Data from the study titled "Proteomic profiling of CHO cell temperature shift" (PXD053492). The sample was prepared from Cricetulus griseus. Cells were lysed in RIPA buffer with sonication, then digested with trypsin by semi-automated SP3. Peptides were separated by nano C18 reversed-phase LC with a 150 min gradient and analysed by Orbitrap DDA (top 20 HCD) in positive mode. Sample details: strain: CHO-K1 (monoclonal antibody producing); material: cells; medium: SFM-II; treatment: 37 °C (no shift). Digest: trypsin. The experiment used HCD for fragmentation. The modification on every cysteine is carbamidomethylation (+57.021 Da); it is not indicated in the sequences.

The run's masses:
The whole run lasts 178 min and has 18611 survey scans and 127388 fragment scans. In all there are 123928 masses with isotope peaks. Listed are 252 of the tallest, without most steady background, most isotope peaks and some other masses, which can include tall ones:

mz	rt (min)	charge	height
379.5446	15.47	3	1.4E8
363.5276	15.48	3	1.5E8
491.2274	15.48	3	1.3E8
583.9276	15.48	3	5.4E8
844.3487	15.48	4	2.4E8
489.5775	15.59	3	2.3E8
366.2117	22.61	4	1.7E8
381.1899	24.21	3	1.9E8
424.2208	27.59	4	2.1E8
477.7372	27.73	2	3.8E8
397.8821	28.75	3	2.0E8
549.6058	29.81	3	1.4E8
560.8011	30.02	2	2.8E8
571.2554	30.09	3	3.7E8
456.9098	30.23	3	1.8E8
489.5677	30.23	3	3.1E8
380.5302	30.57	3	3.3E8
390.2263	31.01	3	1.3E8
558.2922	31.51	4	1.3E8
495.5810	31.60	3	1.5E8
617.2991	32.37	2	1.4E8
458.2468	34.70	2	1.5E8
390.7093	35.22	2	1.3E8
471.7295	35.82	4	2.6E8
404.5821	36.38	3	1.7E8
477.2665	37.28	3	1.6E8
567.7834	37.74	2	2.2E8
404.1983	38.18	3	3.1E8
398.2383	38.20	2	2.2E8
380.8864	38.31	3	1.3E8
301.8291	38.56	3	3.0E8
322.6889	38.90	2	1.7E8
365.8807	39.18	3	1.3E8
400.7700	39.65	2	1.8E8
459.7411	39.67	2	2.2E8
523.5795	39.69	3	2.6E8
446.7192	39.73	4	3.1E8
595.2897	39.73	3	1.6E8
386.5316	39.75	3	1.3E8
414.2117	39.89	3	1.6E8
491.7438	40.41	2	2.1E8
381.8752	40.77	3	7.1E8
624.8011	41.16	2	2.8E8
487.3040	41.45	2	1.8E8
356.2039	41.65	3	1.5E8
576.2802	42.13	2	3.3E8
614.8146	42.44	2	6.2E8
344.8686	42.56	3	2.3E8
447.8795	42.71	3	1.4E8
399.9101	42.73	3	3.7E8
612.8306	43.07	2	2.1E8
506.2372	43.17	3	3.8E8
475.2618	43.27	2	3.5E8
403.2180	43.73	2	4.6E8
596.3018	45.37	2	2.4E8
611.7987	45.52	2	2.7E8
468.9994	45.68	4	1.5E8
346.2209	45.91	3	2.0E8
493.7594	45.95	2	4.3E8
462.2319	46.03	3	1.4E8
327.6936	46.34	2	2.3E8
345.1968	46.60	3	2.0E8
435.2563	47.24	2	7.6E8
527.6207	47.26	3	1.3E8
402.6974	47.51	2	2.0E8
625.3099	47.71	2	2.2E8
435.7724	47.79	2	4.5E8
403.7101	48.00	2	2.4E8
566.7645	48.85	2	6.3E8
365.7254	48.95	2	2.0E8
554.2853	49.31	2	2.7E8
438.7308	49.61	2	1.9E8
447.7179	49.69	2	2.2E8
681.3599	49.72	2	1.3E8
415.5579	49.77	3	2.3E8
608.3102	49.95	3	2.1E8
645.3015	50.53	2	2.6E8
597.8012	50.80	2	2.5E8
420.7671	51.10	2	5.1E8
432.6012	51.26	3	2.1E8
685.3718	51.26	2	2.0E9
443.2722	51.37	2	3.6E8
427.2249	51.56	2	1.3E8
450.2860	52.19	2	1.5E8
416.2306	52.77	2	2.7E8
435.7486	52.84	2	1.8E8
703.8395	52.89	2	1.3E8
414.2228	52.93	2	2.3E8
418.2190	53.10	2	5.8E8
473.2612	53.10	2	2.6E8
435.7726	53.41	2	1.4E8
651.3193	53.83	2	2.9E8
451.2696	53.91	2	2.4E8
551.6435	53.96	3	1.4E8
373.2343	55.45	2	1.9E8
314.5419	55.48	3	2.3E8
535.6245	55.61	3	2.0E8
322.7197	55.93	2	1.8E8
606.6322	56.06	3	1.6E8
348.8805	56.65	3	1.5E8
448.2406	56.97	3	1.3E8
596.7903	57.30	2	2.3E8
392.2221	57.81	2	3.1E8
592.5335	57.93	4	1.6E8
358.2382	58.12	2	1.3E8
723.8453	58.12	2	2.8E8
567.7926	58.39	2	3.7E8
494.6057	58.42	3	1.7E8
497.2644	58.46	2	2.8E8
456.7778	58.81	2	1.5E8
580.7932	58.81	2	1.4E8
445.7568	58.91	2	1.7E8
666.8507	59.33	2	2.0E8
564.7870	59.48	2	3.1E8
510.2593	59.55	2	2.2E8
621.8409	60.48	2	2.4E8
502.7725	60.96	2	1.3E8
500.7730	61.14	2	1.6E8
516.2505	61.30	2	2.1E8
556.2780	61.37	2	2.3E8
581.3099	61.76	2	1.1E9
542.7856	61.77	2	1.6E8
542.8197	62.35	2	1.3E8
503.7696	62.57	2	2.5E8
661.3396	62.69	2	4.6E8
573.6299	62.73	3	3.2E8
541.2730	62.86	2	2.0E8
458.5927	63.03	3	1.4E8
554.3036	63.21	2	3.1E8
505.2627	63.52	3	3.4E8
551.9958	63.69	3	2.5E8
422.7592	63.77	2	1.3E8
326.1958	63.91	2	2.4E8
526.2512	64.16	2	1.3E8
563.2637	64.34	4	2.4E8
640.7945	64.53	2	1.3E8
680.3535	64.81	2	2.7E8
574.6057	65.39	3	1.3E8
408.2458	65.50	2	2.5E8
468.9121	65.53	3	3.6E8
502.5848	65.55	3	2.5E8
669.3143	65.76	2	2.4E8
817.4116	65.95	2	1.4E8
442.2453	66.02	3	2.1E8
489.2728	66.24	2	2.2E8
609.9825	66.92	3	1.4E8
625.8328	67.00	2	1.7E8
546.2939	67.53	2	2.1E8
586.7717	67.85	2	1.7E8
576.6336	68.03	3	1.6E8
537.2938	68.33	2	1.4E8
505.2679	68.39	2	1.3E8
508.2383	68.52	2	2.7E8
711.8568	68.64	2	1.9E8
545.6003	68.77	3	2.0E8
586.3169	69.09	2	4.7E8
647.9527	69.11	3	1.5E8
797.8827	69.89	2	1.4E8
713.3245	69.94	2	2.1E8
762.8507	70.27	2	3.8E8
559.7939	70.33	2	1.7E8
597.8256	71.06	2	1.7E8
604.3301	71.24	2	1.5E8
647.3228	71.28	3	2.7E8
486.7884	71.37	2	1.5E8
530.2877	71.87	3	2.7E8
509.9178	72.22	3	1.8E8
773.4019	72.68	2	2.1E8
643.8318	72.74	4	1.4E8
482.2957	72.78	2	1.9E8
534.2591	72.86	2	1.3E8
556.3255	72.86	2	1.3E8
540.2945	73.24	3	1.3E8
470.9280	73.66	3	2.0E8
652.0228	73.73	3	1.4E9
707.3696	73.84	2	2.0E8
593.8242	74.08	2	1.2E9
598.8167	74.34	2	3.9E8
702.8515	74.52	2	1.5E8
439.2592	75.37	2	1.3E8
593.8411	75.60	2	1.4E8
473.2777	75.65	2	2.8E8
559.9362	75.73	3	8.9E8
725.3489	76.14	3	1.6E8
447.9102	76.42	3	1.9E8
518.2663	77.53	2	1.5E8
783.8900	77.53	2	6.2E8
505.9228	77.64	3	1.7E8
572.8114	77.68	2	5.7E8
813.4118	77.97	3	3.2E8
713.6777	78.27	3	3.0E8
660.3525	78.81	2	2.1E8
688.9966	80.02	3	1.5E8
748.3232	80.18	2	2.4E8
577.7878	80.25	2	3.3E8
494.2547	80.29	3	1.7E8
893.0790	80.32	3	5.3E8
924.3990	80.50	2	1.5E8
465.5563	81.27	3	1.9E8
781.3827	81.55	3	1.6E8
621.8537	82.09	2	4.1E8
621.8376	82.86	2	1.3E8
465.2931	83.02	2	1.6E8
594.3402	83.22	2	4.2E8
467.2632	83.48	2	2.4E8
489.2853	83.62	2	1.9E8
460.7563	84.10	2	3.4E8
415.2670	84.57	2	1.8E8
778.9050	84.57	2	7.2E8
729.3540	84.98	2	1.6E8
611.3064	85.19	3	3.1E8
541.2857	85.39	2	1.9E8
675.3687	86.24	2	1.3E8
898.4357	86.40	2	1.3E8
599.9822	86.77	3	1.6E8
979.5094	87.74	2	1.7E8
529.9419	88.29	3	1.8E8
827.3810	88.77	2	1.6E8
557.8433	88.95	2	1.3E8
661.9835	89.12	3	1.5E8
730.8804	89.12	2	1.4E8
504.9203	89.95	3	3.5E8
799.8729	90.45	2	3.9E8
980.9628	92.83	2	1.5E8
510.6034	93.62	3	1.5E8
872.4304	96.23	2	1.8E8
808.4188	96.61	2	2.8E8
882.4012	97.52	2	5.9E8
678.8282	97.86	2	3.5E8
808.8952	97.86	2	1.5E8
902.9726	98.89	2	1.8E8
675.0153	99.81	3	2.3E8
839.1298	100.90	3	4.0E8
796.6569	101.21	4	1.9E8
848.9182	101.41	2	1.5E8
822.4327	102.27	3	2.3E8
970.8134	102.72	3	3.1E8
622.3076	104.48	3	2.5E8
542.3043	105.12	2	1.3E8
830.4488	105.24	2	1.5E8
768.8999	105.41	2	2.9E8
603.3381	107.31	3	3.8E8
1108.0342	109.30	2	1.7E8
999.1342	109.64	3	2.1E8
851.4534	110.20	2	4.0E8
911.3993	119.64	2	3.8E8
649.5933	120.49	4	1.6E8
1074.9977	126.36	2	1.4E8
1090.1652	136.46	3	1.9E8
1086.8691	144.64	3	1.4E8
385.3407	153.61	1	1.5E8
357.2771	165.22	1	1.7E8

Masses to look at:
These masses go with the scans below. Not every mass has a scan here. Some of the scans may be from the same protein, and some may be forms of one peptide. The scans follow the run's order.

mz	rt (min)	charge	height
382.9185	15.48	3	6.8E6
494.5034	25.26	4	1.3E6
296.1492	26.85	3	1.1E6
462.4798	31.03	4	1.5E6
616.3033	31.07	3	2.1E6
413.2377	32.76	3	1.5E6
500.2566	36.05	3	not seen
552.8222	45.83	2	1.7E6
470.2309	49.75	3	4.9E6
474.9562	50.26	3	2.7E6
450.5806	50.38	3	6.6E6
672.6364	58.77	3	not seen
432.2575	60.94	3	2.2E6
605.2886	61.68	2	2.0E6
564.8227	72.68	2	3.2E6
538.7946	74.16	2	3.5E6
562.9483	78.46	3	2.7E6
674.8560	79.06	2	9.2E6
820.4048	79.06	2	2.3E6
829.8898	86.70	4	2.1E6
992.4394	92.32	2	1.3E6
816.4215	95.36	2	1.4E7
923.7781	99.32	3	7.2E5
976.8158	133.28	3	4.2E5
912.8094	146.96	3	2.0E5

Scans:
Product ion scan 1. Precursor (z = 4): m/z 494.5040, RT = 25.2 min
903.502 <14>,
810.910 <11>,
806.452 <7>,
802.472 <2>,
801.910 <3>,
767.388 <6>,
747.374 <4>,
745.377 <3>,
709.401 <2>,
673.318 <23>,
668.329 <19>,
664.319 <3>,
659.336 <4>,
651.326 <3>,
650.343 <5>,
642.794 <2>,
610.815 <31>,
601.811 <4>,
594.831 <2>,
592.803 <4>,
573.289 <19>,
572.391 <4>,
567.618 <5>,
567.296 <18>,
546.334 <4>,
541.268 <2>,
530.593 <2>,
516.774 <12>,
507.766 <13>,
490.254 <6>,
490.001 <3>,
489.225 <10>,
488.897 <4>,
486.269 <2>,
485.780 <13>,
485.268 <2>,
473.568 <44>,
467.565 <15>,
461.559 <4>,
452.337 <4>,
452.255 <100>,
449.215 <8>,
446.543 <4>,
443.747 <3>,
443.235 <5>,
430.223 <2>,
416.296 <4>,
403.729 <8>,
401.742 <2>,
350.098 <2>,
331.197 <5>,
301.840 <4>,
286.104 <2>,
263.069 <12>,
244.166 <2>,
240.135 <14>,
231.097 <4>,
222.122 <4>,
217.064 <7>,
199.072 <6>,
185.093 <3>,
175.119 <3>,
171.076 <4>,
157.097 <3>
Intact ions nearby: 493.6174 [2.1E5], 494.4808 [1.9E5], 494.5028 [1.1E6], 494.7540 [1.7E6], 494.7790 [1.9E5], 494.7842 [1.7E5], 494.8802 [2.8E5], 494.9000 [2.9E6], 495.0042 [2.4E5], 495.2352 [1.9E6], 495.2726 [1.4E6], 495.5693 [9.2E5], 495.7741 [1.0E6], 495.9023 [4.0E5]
Interpretation: EKPSSEEEEKETGVLRK, probable, 90%
From: Zinc transporter SLC39A7 (Slc39a7, A0A8C2MX42)
Labelled peaks: 240.135 (b2-H2O); 401.742 (y7²⁺); 416.296 (y3); 490.001 (precursor-H2O⁴⁺); 490.254 (precursor-H2O⁴⁺ M+1); 572.391 (y5); 573.289 (y15³⁺); 594.831 (y10²⁺); 650.343 (y11-H2O²⁺); 767.388 (y13²⁺); 802.472 (y7); 810.910 (y14²⁺)

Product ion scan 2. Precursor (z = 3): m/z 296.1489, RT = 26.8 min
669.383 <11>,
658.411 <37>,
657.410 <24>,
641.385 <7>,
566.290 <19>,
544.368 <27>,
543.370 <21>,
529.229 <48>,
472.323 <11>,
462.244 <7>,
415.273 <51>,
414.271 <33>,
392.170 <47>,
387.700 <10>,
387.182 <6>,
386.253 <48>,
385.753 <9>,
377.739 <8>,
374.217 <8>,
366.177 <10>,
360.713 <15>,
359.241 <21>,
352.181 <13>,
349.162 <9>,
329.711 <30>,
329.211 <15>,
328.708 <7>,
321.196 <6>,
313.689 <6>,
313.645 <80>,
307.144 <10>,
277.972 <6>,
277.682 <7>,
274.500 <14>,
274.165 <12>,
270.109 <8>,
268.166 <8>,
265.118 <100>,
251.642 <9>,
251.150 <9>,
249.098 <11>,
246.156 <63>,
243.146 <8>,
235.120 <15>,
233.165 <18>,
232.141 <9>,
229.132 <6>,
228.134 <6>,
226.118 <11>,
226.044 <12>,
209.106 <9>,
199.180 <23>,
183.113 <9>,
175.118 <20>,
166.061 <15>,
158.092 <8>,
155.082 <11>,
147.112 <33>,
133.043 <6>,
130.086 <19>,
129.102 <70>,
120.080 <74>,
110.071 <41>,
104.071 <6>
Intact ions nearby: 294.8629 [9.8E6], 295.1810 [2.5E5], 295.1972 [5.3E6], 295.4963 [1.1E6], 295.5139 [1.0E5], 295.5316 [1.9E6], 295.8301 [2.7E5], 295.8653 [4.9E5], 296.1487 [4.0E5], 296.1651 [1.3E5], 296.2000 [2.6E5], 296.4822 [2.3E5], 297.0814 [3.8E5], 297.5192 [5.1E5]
Interpretation: LFPHCGR, confident, 99%
From: V-type proton ATPase subunit (Atp6v0d1, G3HZM3)
Labelled peaks: 110.071 (Imm-H); 120.080 (Imm-F); 133.043 (Imm-C(cam)); 158.092 (y1-NH3); 175.118 (y1); 232.141 (y2); 233.165 (a2); 243.146 (b2-H2O); 265.118 (y4²⁺); 313.645 (y5²⁺); 387.182 (y6²⁺); 392.170 (y3); 529.229 (y4)

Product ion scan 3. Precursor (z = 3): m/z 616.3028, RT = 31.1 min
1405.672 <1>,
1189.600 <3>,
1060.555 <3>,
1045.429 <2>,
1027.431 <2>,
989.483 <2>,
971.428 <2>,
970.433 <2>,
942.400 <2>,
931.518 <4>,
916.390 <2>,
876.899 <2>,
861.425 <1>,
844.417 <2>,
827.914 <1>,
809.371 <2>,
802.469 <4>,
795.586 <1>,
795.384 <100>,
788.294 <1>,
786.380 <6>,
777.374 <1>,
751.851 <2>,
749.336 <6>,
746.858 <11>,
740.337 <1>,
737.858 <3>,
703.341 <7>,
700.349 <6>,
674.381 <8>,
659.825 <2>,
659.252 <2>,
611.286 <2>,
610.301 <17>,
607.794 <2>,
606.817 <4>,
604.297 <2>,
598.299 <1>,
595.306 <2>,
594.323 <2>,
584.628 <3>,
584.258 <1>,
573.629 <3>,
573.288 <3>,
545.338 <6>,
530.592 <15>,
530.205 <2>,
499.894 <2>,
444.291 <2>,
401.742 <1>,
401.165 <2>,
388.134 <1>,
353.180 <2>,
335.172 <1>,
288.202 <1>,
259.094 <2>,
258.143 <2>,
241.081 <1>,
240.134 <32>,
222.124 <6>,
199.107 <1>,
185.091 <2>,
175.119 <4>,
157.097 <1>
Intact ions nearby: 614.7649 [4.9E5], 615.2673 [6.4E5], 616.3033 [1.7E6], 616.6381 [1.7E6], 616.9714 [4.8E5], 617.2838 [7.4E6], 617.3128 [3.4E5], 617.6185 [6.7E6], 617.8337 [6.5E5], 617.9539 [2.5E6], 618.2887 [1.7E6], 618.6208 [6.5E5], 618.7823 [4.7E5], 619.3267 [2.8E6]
Compared with scan 1, the neutral mass is about 128.10 Da lighter. Moved by the same mass, divided by the ion's charge: scan 1's y3 to 288.202 (y2 here), y5 to 444.291 (y4 here), y7 to 674.381 (y6 here), y13²⁺ to 703.341 (y12²⁺ here), y14²⁺ to 746.858 (y13²⁺ here).
Interpretation: EKPSSEEEEKETGVLR, confident, 99%
From: Zinc transporter SLC39A7 (Slc39a7, A0A8C2MX42)
Labelled peaks: 157.097 (int GV); 175.119 (y1); 185.091 (int PS); 240.134 (b2-H2O); 241.081 (int EE-H2O); 258.143 (b2); 259.094 (int EE); 288.202 (y2); 388.134 (int EEE); 401.165 (int PSSE); 401.742 (y7²⁺); 444.291 (y4); 530.205 (int PSSEE); 530.592 (y14³⁺); 545.338 (y5); 573.288 (y15³⁺); 595.306 (y10²⁺); 610.301 (precursor-H2O³⁺); 659.252 (int PSSEEE); 659.825 (y11²⁺); 674.381 (y6); 703.341 (y12²⁺); 737.858 (y13-H2O²⁺); 746.858 (y13²⁺); 786.380 (y14-H2O²⁺); 795.384 (y14²⁺); 802.469 (y7); 916.390 (b8); 931.518 (y8); 1045.429 (b9); 1060.555 (y9); 1189.600 (y10); 1405.672 (y12)

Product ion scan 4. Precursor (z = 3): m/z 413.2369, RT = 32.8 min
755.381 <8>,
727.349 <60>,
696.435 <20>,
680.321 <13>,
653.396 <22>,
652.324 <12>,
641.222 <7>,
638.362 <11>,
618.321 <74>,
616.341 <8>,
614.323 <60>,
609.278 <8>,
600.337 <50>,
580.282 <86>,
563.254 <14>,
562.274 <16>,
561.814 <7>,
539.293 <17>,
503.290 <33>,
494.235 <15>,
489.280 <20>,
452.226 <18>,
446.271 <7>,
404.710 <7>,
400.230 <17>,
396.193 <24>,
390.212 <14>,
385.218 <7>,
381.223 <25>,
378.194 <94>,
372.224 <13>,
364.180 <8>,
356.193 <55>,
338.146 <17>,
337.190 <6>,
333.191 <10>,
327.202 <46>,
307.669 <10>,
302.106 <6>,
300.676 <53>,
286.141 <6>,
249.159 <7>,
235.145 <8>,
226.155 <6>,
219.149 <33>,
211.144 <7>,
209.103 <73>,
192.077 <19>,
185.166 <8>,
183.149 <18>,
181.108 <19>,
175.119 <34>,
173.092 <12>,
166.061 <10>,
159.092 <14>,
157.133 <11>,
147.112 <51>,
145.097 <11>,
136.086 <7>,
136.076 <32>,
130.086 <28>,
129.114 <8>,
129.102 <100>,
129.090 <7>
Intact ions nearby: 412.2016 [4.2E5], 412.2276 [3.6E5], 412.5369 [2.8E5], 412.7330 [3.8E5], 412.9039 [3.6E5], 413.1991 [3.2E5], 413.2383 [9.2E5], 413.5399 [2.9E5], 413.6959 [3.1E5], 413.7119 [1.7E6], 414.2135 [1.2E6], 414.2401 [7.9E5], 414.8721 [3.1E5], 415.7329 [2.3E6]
Interpretation: KQQPGVPGSLAR, probable, 90%
From: Niban apoptosis regulator 1 (Niban1, G3H9S0)
Labelled peaks: 129.114 (Imm-R); 175.119 (y1); 300.676 (y6²⁺); 385.218 (b3); 446.271 (y4); 503.290 (y5); 539.293 (b5); 600.337 (y6); 638.362 (b6)

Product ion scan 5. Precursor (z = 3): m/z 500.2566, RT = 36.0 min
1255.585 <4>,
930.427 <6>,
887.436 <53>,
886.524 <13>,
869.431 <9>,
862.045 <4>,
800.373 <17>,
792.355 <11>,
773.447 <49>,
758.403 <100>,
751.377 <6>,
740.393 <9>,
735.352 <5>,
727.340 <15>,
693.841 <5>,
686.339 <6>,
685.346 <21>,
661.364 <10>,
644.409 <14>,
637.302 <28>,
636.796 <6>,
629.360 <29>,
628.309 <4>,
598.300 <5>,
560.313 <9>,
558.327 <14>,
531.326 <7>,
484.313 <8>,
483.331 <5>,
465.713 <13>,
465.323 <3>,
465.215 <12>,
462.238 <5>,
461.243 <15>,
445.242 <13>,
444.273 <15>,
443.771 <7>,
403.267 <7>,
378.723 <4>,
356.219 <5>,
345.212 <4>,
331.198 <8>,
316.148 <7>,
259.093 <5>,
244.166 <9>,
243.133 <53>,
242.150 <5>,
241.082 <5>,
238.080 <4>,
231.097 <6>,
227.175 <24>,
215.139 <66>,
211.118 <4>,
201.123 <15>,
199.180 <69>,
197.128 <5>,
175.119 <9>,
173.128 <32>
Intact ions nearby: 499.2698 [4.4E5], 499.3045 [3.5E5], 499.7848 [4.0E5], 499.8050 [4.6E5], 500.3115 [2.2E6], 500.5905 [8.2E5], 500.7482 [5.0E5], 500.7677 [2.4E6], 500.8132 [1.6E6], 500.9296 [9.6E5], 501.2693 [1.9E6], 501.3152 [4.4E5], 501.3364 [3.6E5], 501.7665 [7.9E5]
Interpretation: LLTEIHGGAGGSSSGR, probable, 90%
From: E2 ubiquitin-conjugating enzyme (Ube2s, A0A9J7GLM8)
Labelled peaks: 175.119 (y1); 199.180 (a2); 227.175 (b2); 465.215 (y11²⁺); 465.713 (y11²⁺ M+1); 636.796 (y14²⁺); 735.352 (y9); 792.355 (y10); 1255.585 (y14-NH3)
Probable co-eluting peptide: IEEALNSPK, charge 2, m/z 500.77; its peaks: 243.133 (b2); 244.166 (y2); 331.198 (y3); 445.242 (y4); 558.327 (y5); 629.360 (y6); 758.403 (y7)

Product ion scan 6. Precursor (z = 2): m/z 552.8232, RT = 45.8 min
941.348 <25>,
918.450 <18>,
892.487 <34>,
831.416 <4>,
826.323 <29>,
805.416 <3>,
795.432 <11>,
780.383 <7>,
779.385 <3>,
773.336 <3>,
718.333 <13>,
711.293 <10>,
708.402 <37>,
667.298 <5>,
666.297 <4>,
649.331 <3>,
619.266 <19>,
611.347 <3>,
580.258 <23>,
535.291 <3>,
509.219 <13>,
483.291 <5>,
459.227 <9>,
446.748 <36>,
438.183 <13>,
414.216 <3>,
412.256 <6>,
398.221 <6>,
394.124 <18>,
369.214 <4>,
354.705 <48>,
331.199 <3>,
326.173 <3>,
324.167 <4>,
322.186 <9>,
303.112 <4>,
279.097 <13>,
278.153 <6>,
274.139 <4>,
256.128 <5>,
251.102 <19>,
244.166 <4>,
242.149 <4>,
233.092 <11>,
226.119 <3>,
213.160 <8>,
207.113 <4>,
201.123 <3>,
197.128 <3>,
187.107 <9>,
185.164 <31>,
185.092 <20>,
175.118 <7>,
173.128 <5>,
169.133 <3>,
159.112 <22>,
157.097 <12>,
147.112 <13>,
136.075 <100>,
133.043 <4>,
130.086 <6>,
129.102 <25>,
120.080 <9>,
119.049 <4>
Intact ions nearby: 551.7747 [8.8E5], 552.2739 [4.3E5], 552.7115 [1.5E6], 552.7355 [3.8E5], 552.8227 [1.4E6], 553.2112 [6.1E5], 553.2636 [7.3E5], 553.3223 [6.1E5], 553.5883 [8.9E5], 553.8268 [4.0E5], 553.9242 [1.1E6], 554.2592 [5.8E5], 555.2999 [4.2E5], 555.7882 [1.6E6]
Interpretation: VIPSPQAPAPK, confident, 99%
From: Coiled-coil domain-containing protein 86 (Ccdc86, G3IE01)
Labelled peaks: 129.102 (y1-H2O); 130.086 (y1-NH3); 147.112 (y1); 185.164 (a2); 213.160 (b2); 242.149 (y5²⁺); 244.166 (y2); 354.705 (y7²⁺); 398.221 (y8²⁺); 412.256 (y4); 446.748 (y9²⁺); 483.291 (y5); 611.347 (y6); 708.402 (y7); 795.432 (y8); 892.487 (y9)
Probable co-eluting peptide: YDDMAACMK, charge 2, m/z 552.71; its peaks: 278.153 (y2); 279.097 (b2); 394.124 (b3); 438.183 (y3); 509.219 (y4); 580.258 (y5); 711.293 (y6); 826.323 (y7); 941.348 (y8)

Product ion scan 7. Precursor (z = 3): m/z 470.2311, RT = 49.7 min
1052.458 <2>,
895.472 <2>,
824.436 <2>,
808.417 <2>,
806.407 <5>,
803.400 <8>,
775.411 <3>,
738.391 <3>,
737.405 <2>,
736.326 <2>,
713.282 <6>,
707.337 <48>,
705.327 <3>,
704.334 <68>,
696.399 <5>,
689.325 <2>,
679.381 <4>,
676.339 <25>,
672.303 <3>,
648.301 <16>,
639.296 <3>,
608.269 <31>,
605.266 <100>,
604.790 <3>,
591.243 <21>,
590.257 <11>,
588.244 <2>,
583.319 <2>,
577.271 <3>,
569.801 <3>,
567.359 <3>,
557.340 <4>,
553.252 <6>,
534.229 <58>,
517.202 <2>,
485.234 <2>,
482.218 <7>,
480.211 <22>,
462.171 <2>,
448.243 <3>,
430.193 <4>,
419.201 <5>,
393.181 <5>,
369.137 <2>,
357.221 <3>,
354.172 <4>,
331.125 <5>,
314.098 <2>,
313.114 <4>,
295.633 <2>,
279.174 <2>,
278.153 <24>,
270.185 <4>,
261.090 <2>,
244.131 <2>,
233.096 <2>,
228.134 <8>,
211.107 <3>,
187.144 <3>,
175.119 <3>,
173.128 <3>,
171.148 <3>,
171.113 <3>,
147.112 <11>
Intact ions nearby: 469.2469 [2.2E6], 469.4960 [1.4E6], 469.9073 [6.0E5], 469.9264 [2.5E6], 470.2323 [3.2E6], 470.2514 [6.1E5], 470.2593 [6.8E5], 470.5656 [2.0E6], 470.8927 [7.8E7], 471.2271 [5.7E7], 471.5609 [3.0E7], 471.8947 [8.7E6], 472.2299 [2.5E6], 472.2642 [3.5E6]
Interpretation: LSRPLECACFR, probable, 90%
From: Ras-related GTP-binding protein (Rraga, A0A9J7J946)
Labelled peaks: 173.128 (a2); 175.119 (y1); 233.096 (y3-NH3²⁺); 357.221 (b3); 482.218 (y3); 553.252 (y4); 567.359 (b5); 604.790 (y9²⁺); 639.296 (y10-H2O²⁺); 648.301 (y10²⁺); 679.381 (b6-NH3); 696.399 (b6); 713.282 (y5); 1052.458 (y8)
Probable co-eluting peptide: RFDDAVVQSDMK, charge 3, m/z 470.89; its peaks: 147.112 (y1); 278.153 (y2); 393.181 (y3); 419.201 (b3); 480.211 (y4); 534.229 (b4); 605.266 (b5); 608.269 (y5); 704.334 (b6); 707.337 (y6); 803.400 (b7); 806.407 (y7)

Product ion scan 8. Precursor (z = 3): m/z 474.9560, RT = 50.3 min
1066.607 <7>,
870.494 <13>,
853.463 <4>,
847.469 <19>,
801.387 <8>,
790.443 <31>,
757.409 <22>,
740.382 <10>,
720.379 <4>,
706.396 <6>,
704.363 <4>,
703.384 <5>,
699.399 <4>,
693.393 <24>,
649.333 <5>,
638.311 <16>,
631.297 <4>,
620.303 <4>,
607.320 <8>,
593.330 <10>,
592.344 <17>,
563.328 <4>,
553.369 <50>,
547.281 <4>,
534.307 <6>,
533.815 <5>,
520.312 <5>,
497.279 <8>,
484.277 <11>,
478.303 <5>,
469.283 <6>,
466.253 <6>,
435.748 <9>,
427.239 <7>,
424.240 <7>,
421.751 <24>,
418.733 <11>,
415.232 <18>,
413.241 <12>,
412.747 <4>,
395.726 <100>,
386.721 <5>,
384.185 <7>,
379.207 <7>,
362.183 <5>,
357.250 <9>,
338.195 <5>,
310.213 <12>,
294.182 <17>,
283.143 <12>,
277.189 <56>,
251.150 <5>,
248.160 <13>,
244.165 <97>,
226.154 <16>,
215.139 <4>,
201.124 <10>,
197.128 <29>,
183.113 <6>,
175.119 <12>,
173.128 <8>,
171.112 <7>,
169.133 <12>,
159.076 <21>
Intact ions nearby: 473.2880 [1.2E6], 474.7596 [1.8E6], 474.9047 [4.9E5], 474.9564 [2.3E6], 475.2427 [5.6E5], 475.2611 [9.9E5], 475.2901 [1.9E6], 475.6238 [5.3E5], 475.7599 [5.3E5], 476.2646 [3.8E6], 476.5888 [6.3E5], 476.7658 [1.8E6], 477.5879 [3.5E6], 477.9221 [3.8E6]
Interpretation: KLKEEELPVIPK, probable, 90%
From: Coiled-coil domain-containing protein 86 (Ccdc86, G3IE01)
Labelled peaks: 226.154 (y2-H2O); 244.165 (y2); 277.189 (y5²⁺); 310.213 (int LPV); 357.250 (y3); 379.207 (b6²⁺); 427.239 (b7-NH3²⁺); 435.748 (b7²⁺); 469.283 (precursor-NH3³⁺); 484.277 (b8²⁺); 533.815 (b9²⁺); 553.369 (y5); 740.382 (b6-NH3); 757.409 (b6); 853.463 (b7-NH3); 870.494 (b7); 1066.607 (b9)

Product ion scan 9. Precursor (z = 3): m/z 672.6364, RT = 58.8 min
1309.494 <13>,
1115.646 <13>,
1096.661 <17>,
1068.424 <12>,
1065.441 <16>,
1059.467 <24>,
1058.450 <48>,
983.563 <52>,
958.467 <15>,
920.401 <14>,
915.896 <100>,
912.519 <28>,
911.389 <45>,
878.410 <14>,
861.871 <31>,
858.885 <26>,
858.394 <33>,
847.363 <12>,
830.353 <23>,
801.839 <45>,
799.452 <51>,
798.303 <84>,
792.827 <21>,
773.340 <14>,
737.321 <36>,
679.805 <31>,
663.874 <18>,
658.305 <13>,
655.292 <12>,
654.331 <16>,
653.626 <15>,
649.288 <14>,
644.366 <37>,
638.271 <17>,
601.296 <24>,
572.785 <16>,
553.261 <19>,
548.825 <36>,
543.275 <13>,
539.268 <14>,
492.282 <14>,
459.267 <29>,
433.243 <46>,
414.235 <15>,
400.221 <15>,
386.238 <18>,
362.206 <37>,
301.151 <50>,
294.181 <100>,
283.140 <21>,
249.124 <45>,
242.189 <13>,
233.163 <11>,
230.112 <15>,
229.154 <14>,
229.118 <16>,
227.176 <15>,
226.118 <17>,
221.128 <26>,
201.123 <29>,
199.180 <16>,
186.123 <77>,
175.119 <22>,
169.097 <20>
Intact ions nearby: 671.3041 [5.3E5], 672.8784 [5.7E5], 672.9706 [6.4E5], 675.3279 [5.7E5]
Interpretation: GKDIEDGDKFICNDDFK, confident, 99%
From: Cullin-4B (A0A8C2LCL8)
Labelled peaks: 169.097 (b2-NH3); 186.123 (b2); 201.123 (int DI-CO); 229.118 (int DI); 283.140 (b3-H2O); 294.181 (y2); 301.151 (b3); 386.238 (a4); 414.235 (b4); 543.275 (b5); 553.261 (b10²⁺); 601.296 (b11-NH3²⁺); 638.271 (y5); 658.305 (b6); 679.805 (y11²⁺); 737.321 (y12²⁺); 792.827 (y13-H2O²⁺); 798.303 (y6); 801.839 (y13²⁺); 830.353 (b8); 861.871 (b15²⁺); 911.389 (y7); 915.896 (y15²⁺); 1058.450 (y8)

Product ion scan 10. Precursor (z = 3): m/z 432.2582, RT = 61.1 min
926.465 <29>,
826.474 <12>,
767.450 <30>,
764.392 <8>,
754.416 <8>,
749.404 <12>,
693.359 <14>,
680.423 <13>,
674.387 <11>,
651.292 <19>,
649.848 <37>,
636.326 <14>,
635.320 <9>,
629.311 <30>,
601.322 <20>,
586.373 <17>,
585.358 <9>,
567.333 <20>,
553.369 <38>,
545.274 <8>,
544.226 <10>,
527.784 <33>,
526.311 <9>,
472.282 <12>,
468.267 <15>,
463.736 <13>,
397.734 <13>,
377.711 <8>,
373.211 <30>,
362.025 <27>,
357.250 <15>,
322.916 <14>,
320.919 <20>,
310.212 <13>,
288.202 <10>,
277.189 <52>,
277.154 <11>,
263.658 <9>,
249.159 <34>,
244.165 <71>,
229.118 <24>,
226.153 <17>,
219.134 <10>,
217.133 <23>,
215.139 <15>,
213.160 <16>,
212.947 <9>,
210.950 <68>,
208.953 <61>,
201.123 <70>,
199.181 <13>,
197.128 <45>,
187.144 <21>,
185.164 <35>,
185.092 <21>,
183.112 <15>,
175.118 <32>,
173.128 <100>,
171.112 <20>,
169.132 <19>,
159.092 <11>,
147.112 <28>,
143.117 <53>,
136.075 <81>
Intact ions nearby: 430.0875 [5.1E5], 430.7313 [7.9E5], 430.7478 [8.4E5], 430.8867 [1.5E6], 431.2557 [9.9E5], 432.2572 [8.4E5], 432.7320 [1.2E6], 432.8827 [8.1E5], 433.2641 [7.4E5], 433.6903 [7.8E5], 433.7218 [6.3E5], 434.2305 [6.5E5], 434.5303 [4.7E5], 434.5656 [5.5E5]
Relative to scan 8, this peptide measures about 128.09 Da lighter. The peaks in common include that scan's y2, y3, y5 and y5²⁺. Moved by the same mass: that scan's b6 to 629.311 (b5 here).
Interpretation: LKEEELPVIPK, confident, 99%
From: Coiled-coil domain-containing protein 86 (Ccdc86, G3IE01)
Labelled peaks: 147.112 (y1); 226.153 (y2-H2O); 244.165 (y2); 277.189 (y5²⁺); 357.250 (y3); 553.369 (y5); 601.322 (a5); 629.311 (b5)

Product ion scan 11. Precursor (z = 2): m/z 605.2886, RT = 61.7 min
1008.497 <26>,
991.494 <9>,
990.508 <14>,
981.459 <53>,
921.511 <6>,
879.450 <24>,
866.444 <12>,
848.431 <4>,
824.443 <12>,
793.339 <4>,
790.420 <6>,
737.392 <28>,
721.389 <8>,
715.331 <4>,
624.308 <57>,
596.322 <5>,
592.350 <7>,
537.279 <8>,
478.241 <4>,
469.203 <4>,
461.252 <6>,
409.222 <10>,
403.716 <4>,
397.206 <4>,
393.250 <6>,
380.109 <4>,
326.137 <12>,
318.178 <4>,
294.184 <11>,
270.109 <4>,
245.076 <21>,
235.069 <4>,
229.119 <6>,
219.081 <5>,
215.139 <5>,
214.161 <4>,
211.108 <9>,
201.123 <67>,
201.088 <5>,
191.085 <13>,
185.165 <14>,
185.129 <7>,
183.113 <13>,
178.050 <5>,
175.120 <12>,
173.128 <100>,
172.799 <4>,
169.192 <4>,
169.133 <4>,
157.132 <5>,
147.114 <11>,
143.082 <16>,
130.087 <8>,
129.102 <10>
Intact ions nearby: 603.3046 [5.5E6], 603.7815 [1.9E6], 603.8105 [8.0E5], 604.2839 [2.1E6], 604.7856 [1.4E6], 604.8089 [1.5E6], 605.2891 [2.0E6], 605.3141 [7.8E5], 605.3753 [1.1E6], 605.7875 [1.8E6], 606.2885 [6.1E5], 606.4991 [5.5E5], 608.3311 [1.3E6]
Interpretation: EVDELSQSFR, confident, 99%
From: Niban apoptosis regulator 1 (Niban1, G3H9S0)
Labelled peaks: 175.120 (y1); 201.123 (a2); 211.108 (b2-H2O); 229.119 (b2); 326.137 (b3-H2O); 409.222 (y3); 537.279 (y4); 624.308 (y5); 737.392 (y6); 848.431 (y7-H2O); 866.444 (y7); 981.459 (y8)
Probable co-eluting peptide: SLEGTEAQVFK, charge 2, m/z 604.81; its peaks: 147.114 (y1); 294.184 (y2); 393.250 (y3); 592.350 (y5); 721.389 (y6); 1008.497 (y9)

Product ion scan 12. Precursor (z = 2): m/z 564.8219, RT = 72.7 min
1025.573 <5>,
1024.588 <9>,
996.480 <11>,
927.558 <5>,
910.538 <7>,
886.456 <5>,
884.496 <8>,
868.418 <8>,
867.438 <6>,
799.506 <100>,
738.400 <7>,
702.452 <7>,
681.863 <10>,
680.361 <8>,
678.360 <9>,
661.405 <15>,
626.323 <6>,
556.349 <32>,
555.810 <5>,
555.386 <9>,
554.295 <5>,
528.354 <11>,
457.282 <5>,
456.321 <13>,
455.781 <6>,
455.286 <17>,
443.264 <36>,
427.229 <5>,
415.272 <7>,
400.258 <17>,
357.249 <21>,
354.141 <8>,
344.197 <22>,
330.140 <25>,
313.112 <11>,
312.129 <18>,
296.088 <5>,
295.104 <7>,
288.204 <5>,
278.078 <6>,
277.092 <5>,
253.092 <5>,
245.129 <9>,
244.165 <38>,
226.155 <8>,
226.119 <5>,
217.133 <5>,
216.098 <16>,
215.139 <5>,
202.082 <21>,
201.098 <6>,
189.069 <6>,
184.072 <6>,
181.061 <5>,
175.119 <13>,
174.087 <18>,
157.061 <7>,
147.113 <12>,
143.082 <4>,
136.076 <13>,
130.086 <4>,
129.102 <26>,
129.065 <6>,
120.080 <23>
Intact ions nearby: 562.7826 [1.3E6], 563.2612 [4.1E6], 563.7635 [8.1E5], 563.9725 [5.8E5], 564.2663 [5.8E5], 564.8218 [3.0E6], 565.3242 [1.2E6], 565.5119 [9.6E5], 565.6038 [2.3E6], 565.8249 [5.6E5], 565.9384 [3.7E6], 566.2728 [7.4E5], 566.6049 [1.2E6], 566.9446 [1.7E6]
Interpretation: NSQPFVVLPK, confident, 99%
From: Niban apoptosis regulator 1 (Niban1, G3H9S0)
Labelled peaks: 120.080 (Imm-F); 129.102 (y1-H2O); 130.086 (y1-NH3); 147.113 (y1); 174.087 (a2); 184.072 (b2-H2O); 202.082 (b2); 216.098 (int SQ); 217.133 (int PF-CO); 226.119 (int QP); 226.155 (y2-H2O); 244.165 (y2); 245.129 (int PF); 312.129 (b3-H2O); 313.112 (b3-NH3); 330.140 (b3); 344.197 (int PFV); 357.249 (y3); 400.258 (y7²⁺); 443.264 (int PFVV); 456.321 (y4); 555.386 (y5); 556.349 (int PFVVL); 702.452 (y6); 799.506 (y7); 910.538 (y8-NH3); 927.558 (y8)

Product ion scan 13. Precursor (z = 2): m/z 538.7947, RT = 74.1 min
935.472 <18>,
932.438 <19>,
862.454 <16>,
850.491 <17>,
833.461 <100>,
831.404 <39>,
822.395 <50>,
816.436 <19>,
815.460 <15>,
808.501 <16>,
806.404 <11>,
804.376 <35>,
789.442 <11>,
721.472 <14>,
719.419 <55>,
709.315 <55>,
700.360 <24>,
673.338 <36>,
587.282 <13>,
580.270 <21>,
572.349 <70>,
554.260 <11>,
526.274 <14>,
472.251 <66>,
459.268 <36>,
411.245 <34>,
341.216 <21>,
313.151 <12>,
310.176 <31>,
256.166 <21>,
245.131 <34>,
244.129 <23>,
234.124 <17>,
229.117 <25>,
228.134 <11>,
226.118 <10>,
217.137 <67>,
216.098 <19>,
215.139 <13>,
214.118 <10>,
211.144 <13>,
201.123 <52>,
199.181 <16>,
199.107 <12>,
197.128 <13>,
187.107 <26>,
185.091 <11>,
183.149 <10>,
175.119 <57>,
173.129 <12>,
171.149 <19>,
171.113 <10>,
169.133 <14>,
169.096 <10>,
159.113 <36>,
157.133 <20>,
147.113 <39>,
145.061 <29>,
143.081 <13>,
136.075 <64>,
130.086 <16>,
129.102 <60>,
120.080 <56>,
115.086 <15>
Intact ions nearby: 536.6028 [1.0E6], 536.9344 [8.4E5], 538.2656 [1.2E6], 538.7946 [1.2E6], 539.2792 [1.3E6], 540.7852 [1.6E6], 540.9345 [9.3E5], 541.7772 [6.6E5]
Interpretation: SGVNFLNVAR, confident, 99%
From: Calcium-binding and coiled-coil domain-containing protein 1 (LOC100768405, A0A3L7IDI9)
Labelled peaks: 120.080 (Imm-F); 145.061 (b2); 175.119 (y1); 226.118 (b3-H2O); 244.129 (b3); 459.268 (y4); 572.349 (y5); 719.419 (y6); 816.436 (y7-NH3); 833.461 (y7)

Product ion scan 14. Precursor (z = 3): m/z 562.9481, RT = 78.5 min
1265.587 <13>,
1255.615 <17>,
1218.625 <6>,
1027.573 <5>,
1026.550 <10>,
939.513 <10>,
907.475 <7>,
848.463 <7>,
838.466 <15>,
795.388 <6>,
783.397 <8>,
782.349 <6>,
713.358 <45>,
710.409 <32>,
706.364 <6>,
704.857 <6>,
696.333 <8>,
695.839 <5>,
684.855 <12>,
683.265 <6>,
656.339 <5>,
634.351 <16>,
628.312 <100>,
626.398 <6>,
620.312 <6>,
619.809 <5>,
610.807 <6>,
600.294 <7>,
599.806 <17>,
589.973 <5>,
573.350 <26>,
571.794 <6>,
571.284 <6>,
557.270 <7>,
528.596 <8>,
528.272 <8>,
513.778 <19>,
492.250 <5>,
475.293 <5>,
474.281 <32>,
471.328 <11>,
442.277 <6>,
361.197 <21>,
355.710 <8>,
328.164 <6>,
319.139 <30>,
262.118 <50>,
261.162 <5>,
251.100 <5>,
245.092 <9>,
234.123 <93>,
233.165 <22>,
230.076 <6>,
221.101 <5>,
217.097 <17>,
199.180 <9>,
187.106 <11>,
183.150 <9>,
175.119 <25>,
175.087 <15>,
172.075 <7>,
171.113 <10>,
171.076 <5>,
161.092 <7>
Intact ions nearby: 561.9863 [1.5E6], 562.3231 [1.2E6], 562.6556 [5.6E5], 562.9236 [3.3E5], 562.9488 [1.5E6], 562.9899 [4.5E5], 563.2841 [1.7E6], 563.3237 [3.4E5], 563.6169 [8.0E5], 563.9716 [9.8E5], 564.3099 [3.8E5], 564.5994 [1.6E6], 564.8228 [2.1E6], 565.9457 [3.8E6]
Interpretation: NFGIGGDSTQHVLWR, confident, 99%
From: Platelet-activating factor acetylhydrolase IB subunit alpha1 (Pafah1b3, A0A9J7GHW1)
Labelled peaks: 171.113 (int GI); 175.119 (y1); 230.076 (int GGD); 234.123 (a2); 245.092 (b2-NH3); 262.118 (b2); 319.139 (b3); 355.710 (y5²⁺); 361.197 (y2); 474.281 (y3); 513.778 (y8²⁺); 557.270 (precursor-NH3³⁺); 571.284 (y9²⁺); 573.350 (y4); 599.806 (y10²⁺); 628.312 (y11²⁺); 684.855 (y12²⁺); 704.857 (y13-NH3²⁺); 710.409 (y5); 713.358 (y13²⁺); 838.466 (y6); 939.513 (y7); 1026.550 (y8); 1255.615 (y11)

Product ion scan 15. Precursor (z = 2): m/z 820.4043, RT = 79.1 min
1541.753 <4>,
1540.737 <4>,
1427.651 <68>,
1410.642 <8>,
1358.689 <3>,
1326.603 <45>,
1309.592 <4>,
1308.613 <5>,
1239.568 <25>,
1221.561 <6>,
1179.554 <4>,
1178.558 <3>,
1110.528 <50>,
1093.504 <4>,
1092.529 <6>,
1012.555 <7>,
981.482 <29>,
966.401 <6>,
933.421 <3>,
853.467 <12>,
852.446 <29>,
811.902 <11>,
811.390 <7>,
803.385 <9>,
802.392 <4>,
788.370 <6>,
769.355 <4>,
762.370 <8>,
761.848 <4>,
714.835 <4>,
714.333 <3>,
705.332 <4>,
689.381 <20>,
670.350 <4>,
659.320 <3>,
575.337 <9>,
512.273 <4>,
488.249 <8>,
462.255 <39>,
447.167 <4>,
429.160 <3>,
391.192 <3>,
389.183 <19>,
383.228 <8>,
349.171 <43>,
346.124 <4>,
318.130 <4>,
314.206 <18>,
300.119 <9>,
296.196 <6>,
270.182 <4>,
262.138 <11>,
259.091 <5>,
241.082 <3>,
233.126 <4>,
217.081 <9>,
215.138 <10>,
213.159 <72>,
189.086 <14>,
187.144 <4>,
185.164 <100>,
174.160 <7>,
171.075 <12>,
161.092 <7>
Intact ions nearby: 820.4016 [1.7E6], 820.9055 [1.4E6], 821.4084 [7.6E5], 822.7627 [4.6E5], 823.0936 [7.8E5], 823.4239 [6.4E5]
Interpretation: VLTSEEEYNILSDK, confident, 99%
From: Niban apoptosis regulator 1 (Niban1, G3H9S0)
Labelled peaks: 161.092 (int TS-CO); 171.075 (int TS-H2O); 185.164 (a2); 187.144 (int LT-CO); 189.086 (int TS); 213.159 (b2); 215.138 (int LT); 217.081 (int SE); 241.082 (int EE-H2O); 259.091 (int EE); 262.138 (y2); 296.196 (b3-H2O); 300.119 (int TSE-H2O); 314.206 (b3); 318.130 (int TSE); 346.124 (int SEE); 349.171 (y3); 383.228 (b4-H2O); 447.167 (int TSEE); 462.255 (y4); 512.273 (b5-H2O); 575.337 (y5); 659.320 (b6); 689.381 (y6); 705.332 (y12-H2O²⁺); 714.333 (y12²⁺); 714.835 (y12²⁺ M+1); 788.370 (b7); 811.390 (precursor-H2O²⁺); 811.902 (precursor-NH3²⁺); 852.446 (y7); 933.421 (b8-H2O); 981.482 (y8); 1092.529 (y9-H2O); 1093.504 (y9-NH3); 1110.528 (y9); 1178.558 (b10); 1179.554 (b10 M+1); 1221.561 (y10-H2O); 1239.568 (y10); 1309.592 (y11-NH3); 1326.603 (y11); 1427.651 (y12); 1540.737 (y13); 1541.753 (y13 M+1)

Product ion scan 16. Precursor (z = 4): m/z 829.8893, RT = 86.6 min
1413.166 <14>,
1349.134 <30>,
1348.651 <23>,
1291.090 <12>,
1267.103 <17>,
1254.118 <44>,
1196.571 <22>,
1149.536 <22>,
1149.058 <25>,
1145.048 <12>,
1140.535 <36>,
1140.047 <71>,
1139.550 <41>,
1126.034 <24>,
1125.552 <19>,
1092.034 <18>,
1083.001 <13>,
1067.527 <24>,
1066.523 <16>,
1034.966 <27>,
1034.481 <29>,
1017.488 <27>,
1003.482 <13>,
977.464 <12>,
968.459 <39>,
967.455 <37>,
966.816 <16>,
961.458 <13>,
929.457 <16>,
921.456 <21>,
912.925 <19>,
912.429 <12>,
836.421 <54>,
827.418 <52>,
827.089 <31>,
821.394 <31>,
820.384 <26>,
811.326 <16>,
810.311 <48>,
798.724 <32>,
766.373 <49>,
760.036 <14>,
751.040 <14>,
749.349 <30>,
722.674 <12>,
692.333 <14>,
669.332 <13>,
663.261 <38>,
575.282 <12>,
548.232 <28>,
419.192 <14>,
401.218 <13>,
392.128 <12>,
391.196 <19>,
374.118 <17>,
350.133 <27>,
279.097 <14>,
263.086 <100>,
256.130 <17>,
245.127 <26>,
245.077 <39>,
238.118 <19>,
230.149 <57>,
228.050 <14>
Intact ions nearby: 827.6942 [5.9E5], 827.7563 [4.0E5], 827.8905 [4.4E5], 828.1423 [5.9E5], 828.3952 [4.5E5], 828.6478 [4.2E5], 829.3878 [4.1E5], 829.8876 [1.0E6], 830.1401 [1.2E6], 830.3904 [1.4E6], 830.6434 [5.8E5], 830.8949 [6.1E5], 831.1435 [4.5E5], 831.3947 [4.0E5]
Interpretation: TKPFPWGDGNHTLFHNPHVNPLPTGYEDE, probable, 90%
From: Cytochrome c oxidase subunit (A0A3L7HME4)
Labelled peaks: 230.149 (b2); 238.118 (int PTG-H2O); 245.077 (y2-H2O); 245.127 (int PF); 256.130 (int PTG); 263.086 (y2); 350.133 (int GYE); 374.118 (y3-H2O); 392.128 (y3); 419.192 (int PTGY); 548.232 (int PTGYE); 663.261 (int PTGYED); 766.373 (b20³⁺); 798.724 (b21³⁺); 810.311 (y7); 836.421 (b22³⁺); 912.429 (b8-NH3); 921.456 (b25³⁺); 929.457 (b8); 968.459 (b9-H2O); 1092.034 (b19²⁺); 1140.047 (b20-H2O²⁺); 1140.535 (b20-NH3²⁺); 1149.058 (b20²⁺); 1254.118 (b22²⁺); 1413.166 (y25-H2O²⁺)

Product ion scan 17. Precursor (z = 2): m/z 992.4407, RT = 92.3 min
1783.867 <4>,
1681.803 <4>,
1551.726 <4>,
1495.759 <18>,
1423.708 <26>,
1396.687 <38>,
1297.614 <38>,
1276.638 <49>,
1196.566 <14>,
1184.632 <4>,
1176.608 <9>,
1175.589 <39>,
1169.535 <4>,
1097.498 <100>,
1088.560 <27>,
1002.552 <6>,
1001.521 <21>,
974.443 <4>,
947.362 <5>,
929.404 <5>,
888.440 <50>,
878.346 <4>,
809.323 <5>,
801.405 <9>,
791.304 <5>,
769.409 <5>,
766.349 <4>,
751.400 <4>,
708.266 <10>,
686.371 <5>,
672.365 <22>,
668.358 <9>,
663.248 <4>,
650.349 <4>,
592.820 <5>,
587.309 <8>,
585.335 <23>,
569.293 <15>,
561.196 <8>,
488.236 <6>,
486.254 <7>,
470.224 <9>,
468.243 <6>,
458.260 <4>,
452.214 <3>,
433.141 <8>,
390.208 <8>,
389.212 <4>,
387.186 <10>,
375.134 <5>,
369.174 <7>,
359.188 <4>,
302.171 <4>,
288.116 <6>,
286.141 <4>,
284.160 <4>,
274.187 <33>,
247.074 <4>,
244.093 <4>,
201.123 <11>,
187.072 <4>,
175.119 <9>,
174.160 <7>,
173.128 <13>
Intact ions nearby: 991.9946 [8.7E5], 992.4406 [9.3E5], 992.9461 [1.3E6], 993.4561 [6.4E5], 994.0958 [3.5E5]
Interpretation: ADMDQFTSSISESPVDVR, probable, 90%
From: Amyloid beta precursor like protein 2 (Aplp2, A0A9J7JNS8)
Labelled peaks: 173.128 (int SI-CO); 175.119 (y1); 187.072 (b2); 201.123 (int SI); 244.093 (int DQ); 247.074 (int DM); 274.187 (y2); 284.160 (int SPV); 375.134 (int MDQ); 389.212 (y3); 433.141 (b4); 561.196 (b5); 585.335 (y5); 672.365 (y6); 708.266 (b6); 791.304 (b7-H2O); 801.405 (y7); 809.323 (b7); 878.346 (b8-H2O); 888.440 (y8); 1001.521 (y9); 1088.560 (y10); 1175.589 (y11); 1276.638 (y12); 1423.708 (y13)

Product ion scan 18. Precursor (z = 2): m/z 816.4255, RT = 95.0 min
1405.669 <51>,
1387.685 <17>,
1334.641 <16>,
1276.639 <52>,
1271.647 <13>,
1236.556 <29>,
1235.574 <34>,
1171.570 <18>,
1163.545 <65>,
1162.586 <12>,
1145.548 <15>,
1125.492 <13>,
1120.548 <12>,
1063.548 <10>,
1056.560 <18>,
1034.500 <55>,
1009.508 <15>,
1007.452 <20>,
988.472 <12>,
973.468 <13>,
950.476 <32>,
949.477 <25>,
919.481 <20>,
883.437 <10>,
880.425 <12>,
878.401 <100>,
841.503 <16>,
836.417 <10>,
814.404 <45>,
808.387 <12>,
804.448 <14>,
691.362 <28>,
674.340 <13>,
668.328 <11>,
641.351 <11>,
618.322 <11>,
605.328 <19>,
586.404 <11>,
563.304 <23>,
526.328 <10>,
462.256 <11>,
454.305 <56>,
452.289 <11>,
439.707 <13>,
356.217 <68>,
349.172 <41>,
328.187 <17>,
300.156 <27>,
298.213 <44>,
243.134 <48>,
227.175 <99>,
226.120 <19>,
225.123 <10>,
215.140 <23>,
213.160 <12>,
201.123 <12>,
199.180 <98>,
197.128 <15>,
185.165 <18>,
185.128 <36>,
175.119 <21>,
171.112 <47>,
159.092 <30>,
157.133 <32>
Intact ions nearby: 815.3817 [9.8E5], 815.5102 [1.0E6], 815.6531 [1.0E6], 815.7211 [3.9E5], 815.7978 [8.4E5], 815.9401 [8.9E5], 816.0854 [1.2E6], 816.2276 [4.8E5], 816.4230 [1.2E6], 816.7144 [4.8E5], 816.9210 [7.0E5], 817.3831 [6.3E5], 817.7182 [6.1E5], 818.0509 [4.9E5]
Interpretation: ILELEDDIQTISDK, probable, 90%
From: Calcium-binding and coiled-coil domain-containing protein 1 (LOC100768405, A0A3L7IDI9)
Labelled peaks: 199.180 (a2); 227.175 (b2); 349.172 (y3); 356.217 (b3); 462.256 (y4); 563.304 (y5); 674.340 (y6-NH3); 691.362 (y6); 804.448 (y7); 919.481 (y8); 1034.500 (y9); 1163.545 (y10); 1276.639 (y11); 1405.669 (y12)

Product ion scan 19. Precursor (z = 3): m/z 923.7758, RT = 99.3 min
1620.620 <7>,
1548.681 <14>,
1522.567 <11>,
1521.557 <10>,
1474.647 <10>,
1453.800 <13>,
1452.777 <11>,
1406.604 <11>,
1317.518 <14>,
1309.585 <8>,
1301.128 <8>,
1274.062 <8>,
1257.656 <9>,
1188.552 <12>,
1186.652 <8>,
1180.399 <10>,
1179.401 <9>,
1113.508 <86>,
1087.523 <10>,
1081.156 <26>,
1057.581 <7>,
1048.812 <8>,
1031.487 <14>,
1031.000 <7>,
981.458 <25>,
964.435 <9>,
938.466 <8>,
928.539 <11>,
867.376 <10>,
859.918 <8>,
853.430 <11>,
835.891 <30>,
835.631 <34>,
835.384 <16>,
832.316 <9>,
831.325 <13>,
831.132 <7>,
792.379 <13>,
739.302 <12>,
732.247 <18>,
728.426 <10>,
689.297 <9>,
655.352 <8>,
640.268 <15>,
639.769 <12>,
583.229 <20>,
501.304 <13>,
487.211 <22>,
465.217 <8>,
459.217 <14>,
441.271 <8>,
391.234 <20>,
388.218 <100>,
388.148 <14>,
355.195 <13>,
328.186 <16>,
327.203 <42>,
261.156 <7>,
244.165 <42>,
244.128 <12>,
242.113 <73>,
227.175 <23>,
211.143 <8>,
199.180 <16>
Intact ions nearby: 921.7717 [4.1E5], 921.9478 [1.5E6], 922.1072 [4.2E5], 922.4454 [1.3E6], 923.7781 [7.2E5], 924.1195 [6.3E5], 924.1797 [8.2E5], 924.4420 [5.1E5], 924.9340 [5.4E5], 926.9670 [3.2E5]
Interpretation: ANSDVPGDMTDDVPVAQETVQVIPGSK, probable, 90%
From: Oxysterol-binding protein (Osbpl2, G3HGW3)
Labelled peaks: 388.148 (b4); 388.218 (y4); 459.217 (a5); 487.211 (b5); 501.304 (y5); 728.426 (y7); 928.539 (y9); 1057.581 (y10); 1317.518 (b13)

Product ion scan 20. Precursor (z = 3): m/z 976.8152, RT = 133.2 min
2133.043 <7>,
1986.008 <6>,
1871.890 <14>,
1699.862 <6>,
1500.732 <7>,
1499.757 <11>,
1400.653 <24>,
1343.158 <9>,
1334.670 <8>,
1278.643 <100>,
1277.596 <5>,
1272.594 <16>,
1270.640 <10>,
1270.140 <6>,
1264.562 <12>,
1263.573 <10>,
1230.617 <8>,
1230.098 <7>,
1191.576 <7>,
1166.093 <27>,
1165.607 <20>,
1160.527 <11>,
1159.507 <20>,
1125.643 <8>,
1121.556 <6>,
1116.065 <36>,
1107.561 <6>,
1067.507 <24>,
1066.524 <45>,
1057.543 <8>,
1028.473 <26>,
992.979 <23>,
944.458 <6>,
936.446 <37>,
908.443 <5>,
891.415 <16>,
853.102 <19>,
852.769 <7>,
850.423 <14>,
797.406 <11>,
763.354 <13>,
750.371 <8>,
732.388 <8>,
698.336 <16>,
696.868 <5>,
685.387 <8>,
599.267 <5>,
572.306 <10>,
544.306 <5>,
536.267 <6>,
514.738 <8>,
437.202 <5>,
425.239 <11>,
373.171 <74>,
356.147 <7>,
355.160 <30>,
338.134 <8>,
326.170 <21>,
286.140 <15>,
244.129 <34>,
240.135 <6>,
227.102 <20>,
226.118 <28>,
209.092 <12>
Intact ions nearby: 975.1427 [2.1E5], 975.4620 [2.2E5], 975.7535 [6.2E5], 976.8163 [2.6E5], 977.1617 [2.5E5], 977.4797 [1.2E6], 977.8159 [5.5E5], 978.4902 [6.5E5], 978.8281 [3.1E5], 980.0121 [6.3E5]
Interpretation: DKEPEVVFIGDSLVQLMHQCEIWR, confident, 99%
From: Platelet-activating factor acetylhydrolase IB subunit alpha1 (Pafah1b3, A0A9J7GHW1)
Labelled peaks: 226.118 (b2-H2O); 227.102 (b2-NH3); 244.129 (b2); 286.140 (int IGD); 326.170 (int PEV); 355.160 (b3-H2O); 356.147 (b3-NH3); 373.171 (b3); 425.239 (int PEVV); 437.202 (y6-H2O²⁺); 514.738 (y7²⁺); 572.306 (int PEVVF); 599.267 (b5); 685.387 (int PEVVFI); 698.336 (b6); 750.371 (y11²⁺); 763.354 (y5); 797.406 (b7); 850.423 (y13²⁺); 891.415 (y6); 936.446 (y15²⁺); 944.458 (b8); 992.979 (y16²⁺); 1028.473 (y7); 1057.543 (b9); 1066.524 (y17²⁺); 1116.065 (y18²⁺); 1159.507 (y8); 1165.607 (y19²⁺); 1230.098 (y20²⁺); 1270.140 (y21-NH3²⁺); 1270.640 (y21-NH3²⁺ M+1); 1272.594 (y9); 1278.643 (y21²⁺); 1343.158 (y22²⁺); 1400.653 (y10); 1699.862 (y13); 1871.890 (y15)

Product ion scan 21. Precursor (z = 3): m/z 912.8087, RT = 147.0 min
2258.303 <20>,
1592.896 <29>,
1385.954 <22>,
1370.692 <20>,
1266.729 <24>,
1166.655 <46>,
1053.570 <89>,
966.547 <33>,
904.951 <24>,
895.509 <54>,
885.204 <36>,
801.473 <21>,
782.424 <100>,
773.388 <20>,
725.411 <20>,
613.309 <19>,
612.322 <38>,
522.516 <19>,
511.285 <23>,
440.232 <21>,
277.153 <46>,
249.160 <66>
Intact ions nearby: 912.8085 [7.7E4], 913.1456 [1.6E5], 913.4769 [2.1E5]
Interpretation: LYTCLFAYLYYVISALGITAGAHR, possible, 45%; else IYTCLFAYLYYVISALGITAGAHR, possible, 45%
From: Acyl-CoA desaturase 2 (LOC100750890, G3HZ97)
Labelled peaks (best match): 249.160 (a2); 277.153 (b2); 440.232 (y4); 612.322 (y6); 725.411 (y7); 782.424 (y8); 895.509 (y9); 966.547 (y10); 1053.570 (y11); 1166.655 (y12)

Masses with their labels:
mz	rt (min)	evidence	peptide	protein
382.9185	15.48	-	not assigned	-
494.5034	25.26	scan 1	EKPSSEEEEKETGVLRK	Slc39a7
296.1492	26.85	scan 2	LFPHCGR	Atp6v0d1
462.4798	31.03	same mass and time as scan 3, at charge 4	EKPSSEEEEKETGVLR	Slc39a7
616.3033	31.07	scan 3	EKPSSEEEEKETGVLR	Slc39a7
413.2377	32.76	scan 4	KQQPGVPGSLAR	Niban1
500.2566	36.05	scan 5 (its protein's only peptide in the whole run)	LLTEIHGGAGGSSSGR	Ube2s (rests on one peptide)
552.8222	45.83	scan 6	VIPSPQAPAPK	Ccdc86
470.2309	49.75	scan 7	LSRPLECACFR	Rraga
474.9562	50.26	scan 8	KLKEEELPVIPK	Ccdc86
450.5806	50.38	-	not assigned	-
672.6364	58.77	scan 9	GKDIEDGDKFICNDDFK	Cullin-4B (A0A8C2LCL8)
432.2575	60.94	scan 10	LKEEELPVIPK	Ccdc86
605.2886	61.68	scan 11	EVDELSQSFR	Niban1
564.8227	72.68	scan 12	NSQPFVVLPK	Niban1
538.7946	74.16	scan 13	SGVNFLNVAR	Calcium-binding and coiled-coil domain-containing protein 1 (A0A3L7IDI9)
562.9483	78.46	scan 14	NFGIGGDSTQHVLWR	Pafah1b3
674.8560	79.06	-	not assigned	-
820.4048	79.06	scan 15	VLTSEEEYNILSDK	Niban1
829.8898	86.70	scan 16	TKPFPWGDGNHTLFHNPHVNPLPTGYEDE	Cytochrome c oxidase subunit (A0A3L7HME4)
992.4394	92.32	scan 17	ADMDQFTSSISESPVDVR	Aplp2
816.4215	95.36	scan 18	ILELEDDIQTISDK	Calcium-binding and coiled-coil domain-containing protein 1 (A0A3L7IDI9)
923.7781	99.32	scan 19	ANSDVPGDMTDDVPVAQETVQVIPGSK	Osbpl2
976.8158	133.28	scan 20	DKEPEVVFIGDSLVQLMHQCEIWR	Pafah1b3
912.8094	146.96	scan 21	LYTCLFAYLYYVISALGITAGAHR (I or L uncertain)	Acyl-CoA desaturase 2 (G3HZ97)

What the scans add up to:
- Scans 1 and 3: 2 peptides of Zinc transporter SLC39A7 (Slc39a7, A0A8C2MX42). These scans cover residues 256-272 of its 450 residues.
- Scans 4, 11, 12 and 15: 4 peptides of Niban apoptosis regulator 1 (Niban1, G3H9S0). These scans cover residues 125-138, 150-159, 371-380 and 620-631 of its 930 residues.
- Scans 6, 8 and 10: 3 peptides of Coiled-coil domain-containing protein 86 (Ccdc86, G3IE01). These scans cover residues 190-212 of its 335 residues.
- Scans 13 and 18: 2 peptides of Calcium-binding and coiled-coil domain-containing protein 1 (LOC100768405, A0A3L7IDI9). These scans cover residues 13-22 and 230-243 of its 715 residues.
- Scans 14 and 20: 2 peptides of Platelet-activating factor acetylhydrolase IB subunit alpha1 (Pafah1b3, A0A9J7GHW1). These scans cover residues 81-104 and 114-128 of its 276 residues.